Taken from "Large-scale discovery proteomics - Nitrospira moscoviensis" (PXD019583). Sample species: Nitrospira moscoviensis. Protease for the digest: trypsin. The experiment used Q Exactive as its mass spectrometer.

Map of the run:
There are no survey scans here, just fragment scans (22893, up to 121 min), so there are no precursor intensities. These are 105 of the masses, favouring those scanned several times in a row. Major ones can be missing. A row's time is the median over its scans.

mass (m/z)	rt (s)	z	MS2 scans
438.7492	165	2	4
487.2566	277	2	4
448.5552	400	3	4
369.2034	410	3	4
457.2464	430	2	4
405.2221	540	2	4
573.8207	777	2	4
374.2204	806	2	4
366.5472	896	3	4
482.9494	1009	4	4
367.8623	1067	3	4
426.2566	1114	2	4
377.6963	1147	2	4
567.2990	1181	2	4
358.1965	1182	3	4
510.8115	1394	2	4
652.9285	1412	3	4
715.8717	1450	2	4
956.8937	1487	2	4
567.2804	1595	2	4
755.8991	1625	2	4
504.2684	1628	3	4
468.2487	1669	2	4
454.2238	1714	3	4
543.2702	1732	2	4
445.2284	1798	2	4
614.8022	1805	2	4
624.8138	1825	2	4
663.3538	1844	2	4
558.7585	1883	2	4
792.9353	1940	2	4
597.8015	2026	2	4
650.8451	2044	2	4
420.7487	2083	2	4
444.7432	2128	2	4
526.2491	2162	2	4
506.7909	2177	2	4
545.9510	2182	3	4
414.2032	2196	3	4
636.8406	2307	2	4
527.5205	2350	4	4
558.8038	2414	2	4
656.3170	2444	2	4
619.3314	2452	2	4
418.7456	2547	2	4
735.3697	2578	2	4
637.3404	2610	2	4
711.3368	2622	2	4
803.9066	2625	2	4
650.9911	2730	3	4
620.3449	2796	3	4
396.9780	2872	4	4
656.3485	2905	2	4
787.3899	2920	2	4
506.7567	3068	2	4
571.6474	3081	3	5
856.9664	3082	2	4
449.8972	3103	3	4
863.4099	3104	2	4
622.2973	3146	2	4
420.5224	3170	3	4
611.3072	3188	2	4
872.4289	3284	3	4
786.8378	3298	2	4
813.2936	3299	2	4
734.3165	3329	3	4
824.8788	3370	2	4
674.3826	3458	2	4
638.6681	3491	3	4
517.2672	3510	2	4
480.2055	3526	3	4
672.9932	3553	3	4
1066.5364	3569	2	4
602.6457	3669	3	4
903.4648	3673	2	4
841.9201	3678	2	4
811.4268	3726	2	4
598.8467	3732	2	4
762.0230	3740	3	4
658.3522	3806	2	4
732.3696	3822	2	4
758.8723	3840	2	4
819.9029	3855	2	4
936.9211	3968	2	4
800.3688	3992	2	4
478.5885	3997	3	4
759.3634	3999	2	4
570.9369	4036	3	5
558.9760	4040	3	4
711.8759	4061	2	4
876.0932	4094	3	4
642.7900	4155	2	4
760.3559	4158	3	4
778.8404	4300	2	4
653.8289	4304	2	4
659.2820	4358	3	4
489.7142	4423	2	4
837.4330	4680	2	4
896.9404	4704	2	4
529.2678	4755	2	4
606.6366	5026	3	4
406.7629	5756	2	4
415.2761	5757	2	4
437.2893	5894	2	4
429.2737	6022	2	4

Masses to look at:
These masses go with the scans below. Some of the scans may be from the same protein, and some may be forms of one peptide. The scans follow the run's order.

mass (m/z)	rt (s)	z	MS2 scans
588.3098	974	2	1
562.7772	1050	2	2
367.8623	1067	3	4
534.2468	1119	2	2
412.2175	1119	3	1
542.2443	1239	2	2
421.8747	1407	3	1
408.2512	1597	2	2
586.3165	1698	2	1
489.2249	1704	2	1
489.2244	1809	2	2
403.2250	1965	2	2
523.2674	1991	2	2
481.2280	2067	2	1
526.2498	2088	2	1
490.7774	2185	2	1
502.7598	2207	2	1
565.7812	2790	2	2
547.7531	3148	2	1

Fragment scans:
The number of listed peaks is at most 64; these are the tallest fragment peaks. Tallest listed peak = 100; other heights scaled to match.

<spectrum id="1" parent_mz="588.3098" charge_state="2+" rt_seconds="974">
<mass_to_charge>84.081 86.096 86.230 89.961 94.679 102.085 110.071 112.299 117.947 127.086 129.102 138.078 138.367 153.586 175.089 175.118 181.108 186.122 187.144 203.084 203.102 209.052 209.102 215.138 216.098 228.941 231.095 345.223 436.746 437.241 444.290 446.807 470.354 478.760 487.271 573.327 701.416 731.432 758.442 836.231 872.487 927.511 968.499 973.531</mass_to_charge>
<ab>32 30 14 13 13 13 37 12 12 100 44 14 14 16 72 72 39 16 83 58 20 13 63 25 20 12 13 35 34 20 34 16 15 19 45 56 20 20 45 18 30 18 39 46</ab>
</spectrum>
Ions assigned:
- 175.118: y1+
- 345.223: y3+
- 444.290: y4+
- 573.327: y5+
- 701.416: y6+
- 758.442: y7+
- 872.487: y8+
- 436.746: y8++
- 973.531: y9+
- 487.271: y9++
- 203.084: b2+
- 478.760: y9-NH3++
- 175.089: a2+
- 186.122: int GK
- 216.098: int TN
- 84.081: immonium K-NH3
- 86.096: immonium L/I
Sequence: AMTNGKEVGLR [0.99]
Source protein: Putative Nitrite oxidoreductase, membrane subunit (NITMOv2_3624, A0A0K2GGE5)

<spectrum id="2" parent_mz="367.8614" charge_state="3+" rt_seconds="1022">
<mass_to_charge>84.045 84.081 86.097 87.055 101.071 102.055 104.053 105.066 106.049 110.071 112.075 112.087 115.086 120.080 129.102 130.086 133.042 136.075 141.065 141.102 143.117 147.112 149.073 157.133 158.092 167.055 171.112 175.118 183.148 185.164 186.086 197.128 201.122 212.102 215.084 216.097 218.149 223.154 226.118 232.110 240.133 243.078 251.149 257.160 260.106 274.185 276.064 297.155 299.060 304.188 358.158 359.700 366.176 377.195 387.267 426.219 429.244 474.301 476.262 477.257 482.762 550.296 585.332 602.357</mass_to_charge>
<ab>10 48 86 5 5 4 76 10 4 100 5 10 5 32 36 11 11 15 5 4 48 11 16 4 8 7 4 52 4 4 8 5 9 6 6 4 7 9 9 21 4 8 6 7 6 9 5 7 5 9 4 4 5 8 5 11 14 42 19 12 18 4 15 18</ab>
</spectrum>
Ions assigned:
- 175.118: y1+
- 304.188: y4++
- 426.219: y6++
- 482.762: y7++
- 251.149: b2+
- 366.176: b3+
- 158.092: y1-NH3+
- 477.257: y3-NH3+
- 359.700: y5-H2O++
- 223.154: a2+
- 358.158: int LDE
- 84.045: immonium E-H2O
- 86.097: immonium L/I
- 102.055: immonium E
- 110.071: immonium H
- 112.087: immonium R-NH3
- 136.075: immonium Y
Sequence: HLDEIYRR [0.55] / GIC(+57.02)DKVPNAK [0.05]
Source protein: Adenylosuccinate lyase (purB, A0A0K2G9V1), if the peptide is right

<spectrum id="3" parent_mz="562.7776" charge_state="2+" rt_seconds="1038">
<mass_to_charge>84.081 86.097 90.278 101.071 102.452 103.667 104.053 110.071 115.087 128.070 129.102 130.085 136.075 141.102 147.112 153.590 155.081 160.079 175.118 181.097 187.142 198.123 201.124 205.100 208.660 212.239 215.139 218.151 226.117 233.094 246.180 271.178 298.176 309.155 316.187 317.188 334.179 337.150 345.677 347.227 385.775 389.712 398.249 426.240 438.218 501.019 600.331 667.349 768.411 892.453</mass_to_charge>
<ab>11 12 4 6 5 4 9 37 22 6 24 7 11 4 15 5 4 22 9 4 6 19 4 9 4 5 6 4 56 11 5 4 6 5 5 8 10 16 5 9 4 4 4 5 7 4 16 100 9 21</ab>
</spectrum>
Ions assigned:
- 175.118: y1+
- 426.240: y4+
- 667.349: y7+
- 334.179: y7++
- 892.453: y9+
- 233.094: b2+
- 438.218: y9-NH3++
- 205.100: a2+
- 101.071: immonium Q
- 104.053: immonium M
Sequence: MTPQPGSGPPR [0.90]
Source protein: Uncharacterized protein (NITMOv2_0581, A0A0K2G8U5)

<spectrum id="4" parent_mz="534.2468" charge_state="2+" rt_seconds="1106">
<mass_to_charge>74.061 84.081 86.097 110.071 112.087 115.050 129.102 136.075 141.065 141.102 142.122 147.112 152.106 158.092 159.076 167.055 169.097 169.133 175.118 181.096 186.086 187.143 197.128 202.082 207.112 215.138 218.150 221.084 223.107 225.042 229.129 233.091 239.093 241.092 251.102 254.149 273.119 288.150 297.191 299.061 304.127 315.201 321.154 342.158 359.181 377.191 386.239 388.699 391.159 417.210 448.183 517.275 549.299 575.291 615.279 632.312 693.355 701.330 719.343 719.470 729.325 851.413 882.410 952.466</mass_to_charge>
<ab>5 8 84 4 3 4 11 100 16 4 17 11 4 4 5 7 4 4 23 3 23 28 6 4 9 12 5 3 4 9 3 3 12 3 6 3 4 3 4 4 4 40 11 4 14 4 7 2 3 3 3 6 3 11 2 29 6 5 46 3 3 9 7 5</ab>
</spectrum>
Ions assigned:
- 175.118: y1+
- 377.191: y2+
- 575.291: y4+
- 632.312: y5+
- 719.343: y6+
- 882.410: y7+
- 115.050: b2+
- 186.086: b3+
- 359.181: y2-H2O+
- 701.330: y6-H2O+
- 158.092: a3+
- 74.061: immonium T
- 112.087: immonium R-NH3
- 136.075: immonium Y
Sequence: GGAYSGPTW(+15.99)R [0.90]
Source protein: Putative Nitrite oxidoreductase, membrane subunit (NITMOv2_3624, A0A0K2GGE5)

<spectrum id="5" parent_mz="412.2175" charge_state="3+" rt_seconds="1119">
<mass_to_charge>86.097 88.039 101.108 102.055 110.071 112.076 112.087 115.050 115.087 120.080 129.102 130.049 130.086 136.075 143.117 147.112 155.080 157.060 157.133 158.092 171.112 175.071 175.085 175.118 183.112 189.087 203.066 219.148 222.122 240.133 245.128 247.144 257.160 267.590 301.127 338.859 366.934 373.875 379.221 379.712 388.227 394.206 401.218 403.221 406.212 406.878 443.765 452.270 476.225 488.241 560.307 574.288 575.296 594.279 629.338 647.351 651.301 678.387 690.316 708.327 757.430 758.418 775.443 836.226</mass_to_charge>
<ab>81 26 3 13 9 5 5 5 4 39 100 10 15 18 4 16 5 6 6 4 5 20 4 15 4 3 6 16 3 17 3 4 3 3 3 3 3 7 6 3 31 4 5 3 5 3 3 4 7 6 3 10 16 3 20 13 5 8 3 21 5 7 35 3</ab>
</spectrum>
Ions assigned:
- 147.112: y1+
- 678.387: y5+
- 775.443: y6+
- 388.227: y6++
- 452.270: y7++
- 560.307: y9++
- 373.875: y9+++
- 203.066: b2+
- 129.102: y1-H2O+
- 130.086: y1-NH3+
- 257.160: y4-H2O++
- 757.430: y6-H2O+
- 758.418: y6-NH3+
- 379.221: y6-H2O++
- 379.712: y6-NH3++
- 443.765: y7-NH3++
- 88.039: a1+
- 175.071: a2+
- 406.212: parent-H2O+++
- 245.128: int PF
- 629.338: int PFRLD
- 86.097: immonium L/I
- 101.108: immonium K
- 102.055: immonium E
- 112.087: immonium R-NH3
- 120.080: immonium F
Sequence: DSEKPFRLDK [0.99]
Source protein: GmrSD restriction endonucleases N-terminal domain-containing protein (NITMOv2_1306, A0A0K2GA33)

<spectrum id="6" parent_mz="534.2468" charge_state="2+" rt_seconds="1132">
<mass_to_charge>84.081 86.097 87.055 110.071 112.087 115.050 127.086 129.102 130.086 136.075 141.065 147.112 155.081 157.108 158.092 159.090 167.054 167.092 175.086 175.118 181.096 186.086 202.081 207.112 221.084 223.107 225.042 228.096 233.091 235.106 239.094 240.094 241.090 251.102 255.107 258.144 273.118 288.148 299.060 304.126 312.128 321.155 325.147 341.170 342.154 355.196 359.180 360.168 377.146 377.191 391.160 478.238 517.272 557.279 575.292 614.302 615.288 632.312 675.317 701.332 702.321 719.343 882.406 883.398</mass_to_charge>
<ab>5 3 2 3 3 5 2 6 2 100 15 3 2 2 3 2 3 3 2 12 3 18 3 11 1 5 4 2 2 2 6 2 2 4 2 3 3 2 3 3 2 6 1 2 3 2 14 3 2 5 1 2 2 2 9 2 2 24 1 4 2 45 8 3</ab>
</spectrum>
Same precursor as scan 4 and at about the same time. Shared peaks include that scan's b2+, b3+, y1+, y2+, y4+, y5+, y6+ and y7+.
Ions assigned:
- 175.118: y1+
- 377.191: y2+
- 478.238: y3+
- 575.292: y4+
- 632.312: y5+
- 719.343: y6+
- 882.406: y7+
- 115.050: b2+
- 186.086: b3+
- 157.108: y1-H2O+
- 359.180: y2-H2O+
- 360.168: y2-NH3+
- 557.279: y4-H2O+
- 614.302: y5-H2O+
- 615.288: y5-NH3+
- 701.332: y6-H2O+
- 702.321: y6-NH3+
- 87.055: a2+
- 158.092: a3+
- 127.086: int GP-CO
- 155.081: int GP
- 207.112: int AY-CO
- 223.107: int YS-CO
- 233.091: int YS-H2O
- 235.106: int AY
- 251.102: int YS
- 304.126: int TW(+15.99)
- 112.087: immonium R-NH3
- 136.075: immonium Y
- 159.090: immonium W
Sequence: GGAYSGPTW(+15.99)R [0.90]
Source protein: Putative Nitrite oxidoreductase, membrane subunit (NITMOv2_3624, A0A0K2GGE5)

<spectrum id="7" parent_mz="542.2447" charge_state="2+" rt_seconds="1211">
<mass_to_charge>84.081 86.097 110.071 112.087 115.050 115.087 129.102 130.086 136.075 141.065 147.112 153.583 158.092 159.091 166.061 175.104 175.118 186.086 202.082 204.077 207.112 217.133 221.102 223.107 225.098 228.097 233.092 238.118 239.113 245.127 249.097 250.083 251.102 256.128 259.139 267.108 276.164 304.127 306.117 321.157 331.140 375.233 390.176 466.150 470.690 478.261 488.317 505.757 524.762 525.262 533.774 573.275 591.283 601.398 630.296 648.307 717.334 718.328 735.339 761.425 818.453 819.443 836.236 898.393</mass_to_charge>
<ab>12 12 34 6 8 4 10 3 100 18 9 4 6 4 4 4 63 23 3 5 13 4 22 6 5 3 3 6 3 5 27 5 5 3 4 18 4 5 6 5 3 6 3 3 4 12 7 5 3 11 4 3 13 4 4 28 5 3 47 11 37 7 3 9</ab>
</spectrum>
Against scan 4, this peptide measures about 16.00 Da heavier. Shared peaks include scan 4's b2+, b3+ and y1+. Moved by the same mass: scan 4's y4+ to 591.283, y5+ to 648.307, y6+ to 735.339, y7+ to 898.393.
Ions assigned:
- 175.118: y1+
- 591.283: y4+
- 648.307: y5+
- 735.339: y6+
- 898.393: y7+
- 115.050: b2+
- 186.086: b3+
- 573.275: y4-H2O+
- 630.296: y5-H2O+
- 717.334: y6-H2O+
- 331.140: b4-H2O+
- 158.092: a3+
- 223.107: int YS-CO
- 233.092: int YS-H2O
- 238.118: int GPT-H2O
- 251.102: int YS
- 256.128: int GPT
- 112.087: immonium R-NH3
- 136.075: immonium Y
- 159.091: immonium W
Sequence: GGAYSGPTW(+31.99)R [0.85]
Source protein: Putative Nitrite oxidoreductase, membrane subunit (NITMOv2_3624, A0A0K2GGE5)

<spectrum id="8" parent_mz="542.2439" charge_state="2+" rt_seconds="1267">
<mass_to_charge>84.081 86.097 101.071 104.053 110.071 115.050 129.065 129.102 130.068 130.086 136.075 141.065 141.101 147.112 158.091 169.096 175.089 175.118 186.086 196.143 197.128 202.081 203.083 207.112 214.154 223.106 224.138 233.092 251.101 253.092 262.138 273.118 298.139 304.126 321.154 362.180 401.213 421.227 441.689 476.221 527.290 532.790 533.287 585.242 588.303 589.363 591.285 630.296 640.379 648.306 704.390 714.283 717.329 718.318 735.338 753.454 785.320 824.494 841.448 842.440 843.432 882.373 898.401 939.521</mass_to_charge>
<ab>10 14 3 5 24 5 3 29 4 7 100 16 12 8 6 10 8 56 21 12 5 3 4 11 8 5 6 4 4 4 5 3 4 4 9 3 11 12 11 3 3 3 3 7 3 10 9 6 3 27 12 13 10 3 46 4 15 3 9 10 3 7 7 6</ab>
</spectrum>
The same precursor as scan 7. The peaks in common include that scan's b2+, b3+, y1+, y4+, y5+, y6+ and y7+.
Ions assigned:
- 175.118: y1+
- 591.285: y4+
- 648.306: y5+
- 735.338: y6+
- 898.401: y7+
- 115.050: b2+
- 186.086: b3+
- 476.221: y3-H2O+
- 630.296: y5-H2O+
- 717.329: y6-H2O+
- 718.318: y6-NH3+
- 158.091: a3+
- 101.071: int GA-CO
- 129.065: int GA
- 223.106: int YS-CO
- 233.092: int YS-H2O
- 251.101: int YS
- 136.075: immonium Y
Sequence: GGAYSGPTW(+31.99)R [0.85]
Source protein: Putative Nitrite oxidoreductase, membrane subunit (NITMOv2_3624, A0A0K2GGE5)

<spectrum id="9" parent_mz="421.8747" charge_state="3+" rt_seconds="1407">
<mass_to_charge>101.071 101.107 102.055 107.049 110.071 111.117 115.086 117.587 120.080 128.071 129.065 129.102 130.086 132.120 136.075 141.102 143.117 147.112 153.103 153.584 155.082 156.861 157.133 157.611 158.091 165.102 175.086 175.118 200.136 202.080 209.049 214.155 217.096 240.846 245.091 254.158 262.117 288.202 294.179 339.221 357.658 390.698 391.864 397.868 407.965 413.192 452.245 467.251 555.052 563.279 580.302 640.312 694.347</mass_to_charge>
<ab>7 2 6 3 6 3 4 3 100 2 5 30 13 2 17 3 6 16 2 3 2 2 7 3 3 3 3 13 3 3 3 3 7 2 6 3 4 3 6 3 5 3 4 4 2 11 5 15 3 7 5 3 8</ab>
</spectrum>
Ions assigned:
- 147.112: y1+
- 294.179: y2+
- 452.245: y4+
- 467.251: y8++
- 129.102: y1-H2O+
- 130.086: y1-NH3+
- 101.107: immonium K
- 120.080: immonium F
Sequence: TNDPRPMTGFK [0.90]
Source protein: Putative lactoylglutathione lyase (NITMOv2_0524, A0A0K2G7Q7)

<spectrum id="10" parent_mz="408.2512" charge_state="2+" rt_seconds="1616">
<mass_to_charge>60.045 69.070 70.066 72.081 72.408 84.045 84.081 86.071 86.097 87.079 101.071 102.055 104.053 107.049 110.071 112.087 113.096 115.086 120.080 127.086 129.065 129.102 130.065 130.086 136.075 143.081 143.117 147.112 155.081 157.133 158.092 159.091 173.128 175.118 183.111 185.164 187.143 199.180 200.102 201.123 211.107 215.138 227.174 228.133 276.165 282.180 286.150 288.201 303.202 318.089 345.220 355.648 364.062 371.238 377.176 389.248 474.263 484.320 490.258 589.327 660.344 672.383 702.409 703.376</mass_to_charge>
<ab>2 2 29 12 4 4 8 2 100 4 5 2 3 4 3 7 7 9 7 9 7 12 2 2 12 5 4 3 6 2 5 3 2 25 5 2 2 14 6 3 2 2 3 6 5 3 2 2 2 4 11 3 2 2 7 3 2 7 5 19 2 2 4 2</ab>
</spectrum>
Ions assigned:
- 175.118: y1+
- 288.201: y2+
- 389.248: y3+
- 589.327: y5+
- 702.409: y6+
- 227.174: b2+
- 158.092: y1-NH3+
- 371.238: y3-H2O+
- 199.180: a2+
- 84.045: immonium E-H2O
- 86.097: immonium L/I
- 102.055: immonium E
- 112.087: immonium R-NH3
Sequence: ILAETIR [0.95]
Source protein: Uncharacterized protein (NITMOv2_0581, A0A0K2G8U5)

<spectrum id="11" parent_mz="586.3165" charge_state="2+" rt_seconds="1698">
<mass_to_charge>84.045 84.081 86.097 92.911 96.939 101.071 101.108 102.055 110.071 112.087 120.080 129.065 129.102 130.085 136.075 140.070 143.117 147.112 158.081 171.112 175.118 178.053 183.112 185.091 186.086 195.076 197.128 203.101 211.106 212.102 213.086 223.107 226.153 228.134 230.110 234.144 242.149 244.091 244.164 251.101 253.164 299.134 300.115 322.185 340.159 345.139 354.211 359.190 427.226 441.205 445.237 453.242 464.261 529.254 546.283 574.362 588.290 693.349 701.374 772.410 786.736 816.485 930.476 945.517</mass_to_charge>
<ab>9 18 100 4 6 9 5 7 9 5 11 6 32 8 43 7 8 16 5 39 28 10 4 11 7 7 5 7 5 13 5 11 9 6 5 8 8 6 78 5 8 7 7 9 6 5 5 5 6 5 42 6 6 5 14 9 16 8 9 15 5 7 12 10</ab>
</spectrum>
Ions assigned:
- 147.112: y1+
- 244.164: y2+
- 359.190: y3+
- 588.290: y5+
- 701.374: y6+
- 772.410: y7+
- 930.476: y9+
- 171.112: b2+
- 242.149: b3+
- 129.102: y1-H2O+
- 130.085: y1-NH3+
- 226.153: y2-H2O+
- 453.242: b6-H2O+
- 143.117: a2+
- 186.086: int GAG
- 212.102: int AGT-H2O
- 230.110: int AGT
- 345.139: int TQD
- 84.045: immonium Q-NH3
- 84.081: immonium K-NH3
- 86.097: immonium L/I
- 101.071: immonium Q
- 101.108: immonium K
Sequence: LGAGTALTQDPK [0.99]
Source protein: BioF2-like acetyltransferase domain-containing protein (NITMOv2_3384, A0A0K2GFP5)

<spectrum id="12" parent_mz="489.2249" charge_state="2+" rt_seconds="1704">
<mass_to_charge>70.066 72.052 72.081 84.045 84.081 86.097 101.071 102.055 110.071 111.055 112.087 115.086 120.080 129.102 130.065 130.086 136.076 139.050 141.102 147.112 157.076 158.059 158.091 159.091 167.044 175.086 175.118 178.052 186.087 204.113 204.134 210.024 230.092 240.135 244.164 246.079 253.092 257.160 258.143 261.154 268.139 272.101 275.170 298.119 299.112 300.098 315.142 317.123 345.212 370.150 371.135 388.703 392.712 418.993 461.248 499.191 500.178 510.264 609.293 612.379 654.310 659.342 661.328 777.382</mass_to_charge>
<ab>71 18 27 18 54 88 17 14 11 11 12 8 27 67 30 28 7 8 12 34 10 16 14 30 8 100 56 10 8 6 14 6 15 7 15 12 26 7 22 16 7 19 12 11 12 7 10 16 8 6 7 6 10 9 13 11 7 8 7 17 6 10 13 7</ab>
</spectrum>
Ions assigned:
- 147.112: y1+
- 275.170: y2+
- 461.248: y3+
- 661.328: y5+
- 317.123: b2+
- 129.102: y1-H2O+
- 130.086: y1-NH3+
- 257.160: y2-H2O+
- 258.143: y2-NH3+
- 299.112: b2-H2O+
- 300.098: b2-NH3+
- 370.150: b3-H2O+
- 371.135: b3-NH3+
- 499.191: b4-H2O+
- 500.178: b4-NH3+
- 175.086: a1+
- 84.045: immonium E-H2O
- 84.081: immonium K-NH3
- 101.071: immonium Q
- 102.055: immonium E
- 159.091: immonium W
Sequence: W(+15.99)NAEWQK [0.70]
Source protein: Putative Nitrite oxidoreductase, membrane subunit (NITMOv2_3624, A0A0K2GGE5), if the peptide is right

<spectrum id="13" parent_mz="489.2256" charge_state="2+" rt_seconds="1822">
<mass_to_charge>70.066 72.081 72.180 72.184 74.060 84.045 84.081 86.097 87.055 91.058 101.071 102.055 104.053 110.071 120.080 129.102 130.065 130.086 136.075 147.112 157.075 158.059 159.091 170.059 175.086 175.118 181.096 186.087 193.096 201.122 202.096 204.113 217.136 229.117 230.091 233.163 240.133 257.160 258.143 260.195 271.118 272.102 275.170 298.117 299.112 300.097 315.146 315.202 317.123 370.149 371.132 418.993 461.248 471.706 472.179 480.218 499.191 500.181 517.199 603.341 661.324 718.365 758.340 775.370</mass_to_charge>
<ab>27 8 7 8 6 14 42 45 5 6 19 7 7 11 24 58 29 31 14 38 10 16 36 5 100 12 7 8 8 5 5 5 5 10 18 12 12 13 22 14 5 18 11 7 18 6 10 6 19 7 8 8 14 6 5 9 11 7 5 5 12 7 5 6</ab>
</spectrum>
Ions assigned:
- 147.112: y1+
- 275.170: y2+
- 461.248: y3+
- 661.324: y5+
- 775.370: y6+
- 317.123: b2+
- 517.199: b4+
- 129.102: y1-H2O+
- 130.086: y1-NH3+
- 257.160: y2-H2O+
- 258.143: y2-NH3+
- 758.340: y6-NH3+
- 299.112: b2-H2O+
- 300.097: b2-NH3+
- 370.149: b3-H2O+
- 371.132: b3-NH3+
- 499.191: b4-H2O+
- 175.086: a1+
- 480.218: parent-H2O++
- 84.045: immonium E-H2O
- 84.081: immonium K-NH3
- 87.055: immonium N
- 101.071: immonium Q
- 102.055: immonium E
- 159.091: immonium W
Sequence: W(+15.99)NAEWQK [0.90]
Source protein: Putative Nitrite oxidoreductase, membrane subunit (NITMOv2_3624, A0A0K2GGE5)

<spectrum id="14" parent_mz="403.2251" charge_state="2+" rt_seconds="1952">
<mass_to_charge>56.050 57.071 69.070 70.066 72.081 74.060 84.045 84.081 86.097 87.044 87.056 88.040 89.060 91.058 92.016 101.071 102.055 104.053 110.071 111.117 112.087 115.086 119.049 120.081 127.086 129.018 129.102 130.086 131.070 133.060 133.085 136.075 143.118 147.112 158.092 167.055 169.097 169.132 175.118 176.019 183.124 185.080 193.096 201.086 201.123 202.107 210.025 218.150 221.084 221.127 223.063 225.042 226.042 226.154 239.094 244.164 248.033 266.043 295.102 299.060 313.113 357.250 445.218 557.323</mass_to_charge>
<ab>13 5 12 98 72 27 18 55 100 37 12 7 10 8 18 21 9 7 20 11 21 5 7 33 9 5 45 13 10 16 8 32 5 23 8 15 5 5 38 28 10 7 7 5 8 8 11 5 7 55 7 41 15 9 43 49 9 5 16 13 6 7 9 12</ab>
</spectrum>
Ions assigned:
- 147.112: y1+
- 244.164: y2+
- 357.250: y3+
- 557.323: y5+
- 129.102: y1-H2O+
- 130.086: y1-NH3+
- 226.154: y2-H2O+
- 74.060: a1+
- 221.127: a2+
- 70.066: immonium P
- 84.045: immonium E-H2O
- 84.081: immonium K-NH3
- 86.097: immonium L/I
- 102.055: immonium E
- 120.081: immonium F
Sequence: TFAELPK [0.95]
Source protein: GmrSD restriction endonucleases N-terminal domain-containing protein (NITMOv2_1306, A0A0K2GA33)

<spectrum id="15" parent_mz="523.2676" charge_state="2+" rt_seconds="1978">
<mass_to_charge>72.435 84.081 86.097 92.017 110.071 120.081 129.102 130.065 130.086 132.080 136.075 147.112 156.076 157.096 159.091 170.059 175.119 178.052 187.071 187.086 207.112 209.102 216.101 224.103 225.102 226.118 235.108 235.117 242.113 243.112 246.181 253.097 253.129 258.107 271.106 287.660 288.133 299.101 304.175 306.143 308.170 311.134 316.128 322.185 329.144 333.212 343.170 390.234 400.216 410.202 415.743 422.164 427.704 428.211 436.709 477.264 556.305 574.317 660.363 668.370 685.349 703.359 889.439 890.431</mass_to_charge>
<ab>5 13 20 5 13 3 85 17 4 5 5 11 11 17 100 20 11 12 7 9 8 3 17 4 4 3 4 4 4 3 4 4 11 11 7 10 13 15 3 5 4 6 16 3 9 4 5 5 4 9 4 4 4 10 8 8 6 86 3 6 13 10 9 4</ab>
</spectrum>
Ions assigned:
- 147.112: y1+
- 246.181: y2+
- 333.212: y3+
- 390.234: y4+
- 477.264: y5+
- 574.317: y6+
- 287.660: y6++
- 703.359: y7+
- 889.439: y8+
- 157.096: b2+
- 130.086: y1-NH3+
- 556.305: y6-H2O+
- 685.349: y7-H2O+
- 436.709: y8-NH3++
- 129.102: a2+
- 224.103: int PSG-H2O
- 242.113: int PSG
- 288.133: int WE-CO
- 316.128: int WE
- 329.144: int PSGS
- 428.211: int PSGSV
- 84.081: immonium K-NH3
- 159.091: immonium W
Sequence: GVWEPSGSVK [0.99]
Source protein: Putative Nitrite oxidoreductase, membrane subunit (NITMOv2_3624, A0A0K2GGE5)

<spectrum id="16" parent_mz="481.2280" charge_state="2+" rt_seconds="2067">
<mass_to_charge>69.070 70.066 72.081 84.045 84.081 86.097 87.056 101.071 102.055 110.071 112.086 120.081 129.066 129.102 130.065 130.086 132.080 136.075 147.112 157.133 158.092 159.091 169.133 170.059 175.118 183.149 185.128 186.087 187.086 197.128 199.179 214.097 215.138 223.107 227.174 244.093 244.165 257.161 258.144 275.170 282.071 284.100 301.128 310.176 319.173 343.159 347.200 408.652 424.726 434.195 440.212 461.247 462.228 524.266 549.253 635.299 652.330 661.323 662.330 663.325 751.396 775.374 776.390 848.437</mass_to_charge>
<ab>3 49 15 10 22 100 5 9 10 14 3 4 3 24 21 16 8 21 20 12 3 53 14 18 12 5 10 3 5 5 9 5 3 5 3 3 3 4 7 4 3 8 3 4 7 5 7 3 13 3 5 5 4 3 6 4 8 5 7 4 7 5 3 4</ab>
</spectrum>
Compared with scan 13, this peptide measures about 16.00 Da lighter. Recurring here: scan 13's y1+, y2+, y3+, y5+ and y6+. Shifted by that mass: scan 13's b2+ to 301.128.
Ions assigned:
- 147.112: y1+
- 275.170: y2+
- 461.247: y3+
- 661.323: y5+
- 775.374: y6+
- 301.128: b2+
- 129.102: y1-H2O+
- 130.086: y1-NH3+
- 257.161: y2-H2O+
- 258.144: y2-NH3+
- 284.100: b2-NH3+
- 84.045: immonium E-H2O
- 84.081: immonium K-NH3
- 87.056: immonium N
- 101.071: immonium Q
- 102.055: immonium E
- 159.091: immonium W
Sequence: WNAEWQK [0.99]
Source protein: Putative Nitrite oxidoreductase, membrane subunit (NITMOv2_3624, A0A0K2GGE5)

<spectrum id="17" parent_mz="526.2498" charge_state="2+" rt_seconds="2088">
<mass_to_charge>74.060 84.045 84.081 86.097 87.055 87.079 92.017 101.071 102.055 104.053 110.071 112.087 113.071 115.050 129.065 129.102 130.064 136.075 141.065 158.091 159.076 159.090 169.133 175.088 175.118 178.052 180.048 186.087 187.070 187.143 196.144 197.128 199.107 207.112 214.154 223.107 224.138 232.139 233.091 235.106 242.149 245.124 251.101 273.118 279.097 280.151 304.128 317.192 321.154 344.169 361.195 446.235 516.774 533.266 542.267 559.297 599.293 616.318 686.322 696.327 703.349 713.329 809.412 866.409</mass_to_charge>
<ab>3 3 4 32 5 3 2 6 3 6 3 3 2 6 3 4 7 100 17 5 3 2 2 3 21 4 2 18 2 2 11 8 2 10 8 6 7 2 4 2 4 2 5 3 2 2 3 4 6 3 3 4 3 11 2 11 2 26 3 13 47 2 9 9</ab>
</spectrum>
Compared with scan 4, the neutral mass is about 15.99 Da lighter. Shared peaks include scan 4's b2+, b3+ and y1+. Moved by the same mass: scan 4's y2+ to 361.195, y4+ to 559.297, y5+ to 616.318, y6+ to 703.349, y7+ to 866.409.
Ions assigned:
- 175.118: y1+
- 361.195: y2+
- 559.297: y4+
- 616.318: y5+
- 703.349: y6+
- 866.409: y7+
- 115.050: b2+
- 186.087: b3+
- 344.169: y2-NH3+
- 542.267: y4-NH3+
- 599.293: y5-NH3+
- 686.322: y6-NH3+
- 87.055: a2+
- 158.091: a3+
- 101.071: int GA-CO
- 129.065: int GA
- 199.107: int PT
- 207.112: int AY-CO
- 223.107: int YS-CO
- 233.091: int YS-H2O
- 235.106: int AY
- 251.101: int YS
- 74.060: immonium T
- 112.087: immonium R-NH3
- 136.075: immonium Y
- 159.090: immonium W
Sequence: GGAYSGPTWR [0.99]
Source protein: Putative Nitrite oxidoreductase, membrane subunit (NITMOv2_3624, A0A0K2GGE5)

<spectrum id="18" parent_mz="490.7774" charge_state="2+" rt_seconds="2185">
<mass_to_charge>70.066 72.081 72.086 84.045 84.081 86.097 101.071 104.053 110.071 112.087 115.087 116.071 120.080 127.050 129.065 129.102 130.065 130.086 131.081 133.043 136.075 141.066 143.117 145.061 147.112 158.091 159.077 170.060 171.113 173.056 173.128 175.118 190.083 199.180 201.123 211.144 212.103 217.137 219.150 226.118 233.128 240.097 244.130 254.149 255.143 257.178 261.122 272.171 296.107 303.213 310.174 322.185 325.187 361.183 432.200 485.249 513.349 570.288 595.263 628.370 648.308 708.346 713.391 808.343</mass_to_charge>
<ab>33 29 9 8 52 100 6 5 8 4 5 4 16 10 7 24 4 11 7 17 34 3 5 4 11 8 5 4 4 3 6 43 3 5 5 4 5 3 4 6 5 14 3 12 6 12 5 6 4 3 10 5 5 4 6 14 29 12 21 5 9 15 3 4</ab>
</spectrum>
Ions assigned:
- 175.118: y1+
- 303.213: y2+
- 513.349: y4+
- 257.178: y4++
- 628.370: y5+
- 240.097: b2+
- 158.091: y1-NH3+
- 84.045: a1+
- 212.103: a2+
- 325.187: a3+
- 70.066: immonium P
- 84.081: immonium K-NH3
- 86.097: immonium L/I
- 101.071: immonium Q
- 112.087: immonium R-NH3
Sequence: (-17.03)-QQIDPLKR [0.99]
Source protein: GmrSD restriction endonucleases N-terminal domain-containing protein (NITMOv2_1306, A0A0K2GA33)

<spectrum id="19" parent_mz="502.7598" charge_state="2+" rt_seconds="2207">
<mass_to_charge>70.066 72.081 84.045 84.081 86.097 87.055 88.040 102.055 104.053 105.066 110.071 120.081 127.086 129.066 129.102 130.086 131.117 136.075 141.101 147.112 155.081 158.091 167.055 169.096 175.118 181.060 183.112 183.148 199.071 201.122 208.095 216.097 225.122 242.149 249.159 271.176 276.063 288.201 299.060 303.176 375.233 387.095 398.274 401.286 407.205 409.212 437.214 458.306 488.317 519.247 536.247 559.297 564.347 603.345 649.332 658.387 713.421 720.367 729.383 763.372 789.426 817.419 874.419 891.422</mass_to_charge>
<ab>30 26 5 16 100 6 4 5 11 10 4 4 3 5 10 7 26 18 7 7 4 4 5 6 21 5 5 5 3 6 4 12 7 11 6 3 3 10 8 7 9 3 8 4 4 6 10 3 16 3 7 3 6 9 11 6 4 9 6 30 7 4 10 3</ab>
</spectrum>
Ions assigned:
- 175.118: y1+
- 288.201: y2+
- 401.286: y3+
- 458.306: y4+
- 658.387: y6+
- 789.426: y7+
- 216.097: b2+
- 158.091: y1-NH3+
- 271.176: y2-NH3+
- 199.071: b2-NH3+
- 84.045: immonium E-H2O
- 86.097: immonium L/I
- 102.055: immonium E
- 104.053: immonium M
Sequence: SQMAEGLLR [0.90]
Source protein: Arsenate reductase (arsC, A0A0K2GHA3)
Probably co-isolated: LQC(+57.02)DLSLR (2+), giving b2+ 242.149, y3+ 375.233, y4+ 488.317, y5+ 603.345, y6+ 763.372

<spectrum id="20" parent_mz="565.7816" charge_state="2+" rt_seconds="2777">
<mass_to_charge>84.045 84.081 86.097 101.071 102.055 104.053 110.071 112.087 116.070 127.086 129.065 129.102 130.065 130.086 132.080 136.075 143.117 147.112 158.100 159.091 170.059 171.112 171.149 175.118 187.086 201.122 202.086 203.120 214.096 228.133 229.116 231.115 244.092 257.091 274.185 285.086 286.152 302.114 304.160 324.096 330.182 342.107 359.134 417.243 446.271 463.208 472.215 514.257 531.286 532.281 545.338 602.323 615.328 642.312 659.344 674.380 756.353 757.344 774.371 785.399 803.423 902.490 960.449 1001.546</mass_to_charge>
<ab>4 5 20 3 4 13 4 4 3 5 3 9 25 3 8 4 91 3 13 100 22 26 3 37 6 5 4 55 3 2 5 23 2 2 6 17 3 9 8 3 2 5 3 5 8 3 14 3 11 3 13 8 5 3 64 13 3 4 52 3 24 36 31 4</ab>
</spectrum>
Ions assigned:
- 175.118: y1+
- 304.160: y2+
- 417.243: y3+
- 531.286: y4+
- 602.323: y5+
- 659.344: y6+
- 774.371: y7+
- 960.449: y8+
- 171.112: b2+
- 472.215: b4+
- 286.152: y2-H2O+
- 514.257: y4-NH3+
- 642.312: y6-NH3+
- 756.353: y7-H2O+
- 757.344: y7-NH3+
- 143.117: a2+
- 101.071: int GA-CO
- 129.065: int GA
- 228.133: int NI
- 244.092: int DGA
- 302.114: int WD
- 359.134: int WDG
- 84.045: immonium E-H2O
- 86.097: immonium L/I
- 102.055: immonium E
- 112.087: immonium R-NH3
- 159.091: immonium W
Sequence: AVWDGANIER [0.99]
Source protein: Putative Nitrite oxidoreductase, membrane subunit (NITMOv2_3624, A0A0K2GGE5)

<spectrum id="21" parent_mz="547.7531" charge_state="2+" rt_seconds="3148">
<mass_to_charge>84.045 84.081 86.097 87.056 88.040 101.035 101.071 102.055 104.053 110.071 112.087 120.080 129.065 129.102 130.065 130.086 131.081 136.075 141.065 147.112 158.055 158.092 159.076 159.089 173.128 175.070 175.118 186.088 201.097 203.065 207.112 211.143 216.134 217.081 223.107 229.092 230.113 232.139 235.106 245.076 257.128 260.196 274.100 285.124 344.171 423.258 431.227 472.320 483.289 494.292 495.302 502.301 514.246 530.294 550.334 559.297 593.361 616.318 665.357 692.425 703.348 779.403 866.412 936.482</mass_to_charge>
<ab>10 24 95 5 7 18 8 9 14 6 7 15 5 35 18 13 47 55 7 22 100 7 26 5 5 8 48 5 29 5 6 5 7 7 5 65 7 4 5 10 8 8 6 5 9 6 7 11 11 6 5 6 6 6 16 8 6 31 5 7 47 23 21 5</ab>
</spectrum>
Relative to scan 17, the neutral mass is about 43.01 Da heavier. The peaks in common include that scan's y1+, y4+, y5+, y6+ and y7+. Moved by the same mass: scan 17's b2+ to 158.055, b3+ to 229.092.
Ions assigned:
- 175.118: y1+
- 559.297: y4+
- 616.318: y5+
- 703.348: y6+
- 866.412: y7+
- 101.035: b1+
- 158.055: b2+
- 229.092: b3+
- 158.092: y1-NH3+
- 344.171: y2-NH3+
- 201.097: a3+
- 101.071: int GA-CO
- 129.065: int GA
- 207.112: int AY-CO
- 235.106: int AY
- 112.087: immonium R-NH3
- 136.075: immonium Y
- 159.089: immonium W
Sequence: (+43.01)-GGAYSGPTWR [0.85]
Source protein: Putative Nitrite oxidoreductase, membrane subunit (NITMOv2_3624, A0A0K2GGE5)

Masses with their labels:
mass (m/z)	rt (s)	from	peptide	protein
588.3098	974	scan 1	AMTNGKEVGLR	Putative Nitrite oxidoreductase, membrane subunit (A0A0K2GGE5)
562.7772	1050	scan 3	MTPQPGSGPPR	Uncharacterized protein (A0A0K2G8U5)
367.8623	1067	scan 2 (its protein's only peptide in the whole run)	HLDEIYRR (uncertain)	purB, if the peptide is right (rests on one peptide)
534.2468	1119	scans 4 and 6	GGAYSGPTW(+15.99)R	Putative Nitrite oxidoreductase, membrane subunit (A0A0K2GGE5)
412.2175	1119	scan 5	DSEKPFRLDK	GmrSD restriction endonucleases N-terminal domain-containing protein (A0A0K2GA33)
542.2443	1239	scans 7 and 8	GGAYSGPTW(+31.99)R	Putative Nitrite oxidoreductase, membrane subunit (A0A0K2GGE5)
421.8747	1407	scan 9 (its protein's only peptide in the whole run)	TNDPRPMTGFK	Putative lactoylglutathione lyase (A0A0K2G7Q7) (rests on one peptide)
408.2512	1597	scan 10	ILAETIR	Uncharacterized protein (A0A0K2G8U5)
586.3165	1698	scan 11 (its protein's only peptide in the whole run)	LGAGTALTQDPK	BioF2-like acetyltransferase domain-containing protein (A0A0K2GFP5) (rests on one peptide)
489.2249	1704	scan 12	W(+15.99)NAEWQK (uncertain)	Putative Nitrite oxidoreductase, membrane subunit (A0A0K2GGE5), if the peptide is right
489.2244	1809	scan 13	W(+15.99)NAEWQK	Putative Nitrite oxidoreductase, membrane subunit (A0A0K2GGE5)
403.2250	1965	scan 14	TFAELPK	GmrSD restriction endonucleases N-terminal domain-containing protein (A0A0K2GA33)
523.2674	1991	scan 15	GVWEPSGSVK	Putative Nitrite oxidoreductase, membrane subunit (A0A0K2GGE5)
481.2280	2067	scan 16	WNAEWQK	Putative Nitrite oxidoreductase, membrane subunit (A0A0K2GGE5)
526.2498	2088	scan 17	GGAYSGPTWR	Putative Nitrite oxidoreductase, membrane subunit (A0A0K2GGE5)
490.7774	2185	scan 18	(-17.03)-QQIDPLKR	GmrSD restriction endonucleases N-terminal domain-containing protein (A0A0K2GA33)
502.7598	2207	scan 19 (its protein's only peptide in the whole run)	SQMAEGLLR	arsC (rests on one peptide)
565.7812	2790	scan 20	AVWDGANIER	Putative Nitrite oxidoreductase, membrane subunit (A0A0K2GGE5)
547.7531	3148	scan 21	(+43.01)-GGAYSGPTWR	Putative Nitrite oxidoreductase, membrane subunit (A0A0K2GGE5)

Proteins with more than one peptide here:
- Scans 1, 4, 6, 7, 8, 13, 15, 16, 17, 20 and 21: 5 peptides of Putative Nitrite oxidoreductase, membrane subunit (NITMOv2_3624, A0A0K2GGE5). These scans cover residues 91-101, 152-158, 246-265 and 293-302 of its 316 residues. Scan 12 may belong here too.
- Scans 3 and 10: 2 peptides of Uncharacterized protein (NITMOv2_0581, A0A0K2G8U5). These scans cover residues 1-11 and 19-25 of its 111 residues.
- Scans 5, 14 and 18: 3 peptides of GmrSD restriction endonucleases N-terminal domain-containing protein (NITMOv2_1306, A0A0K2GA33). These scans cover residues 60-67, 91-100 and 110-116 of its 352 residues.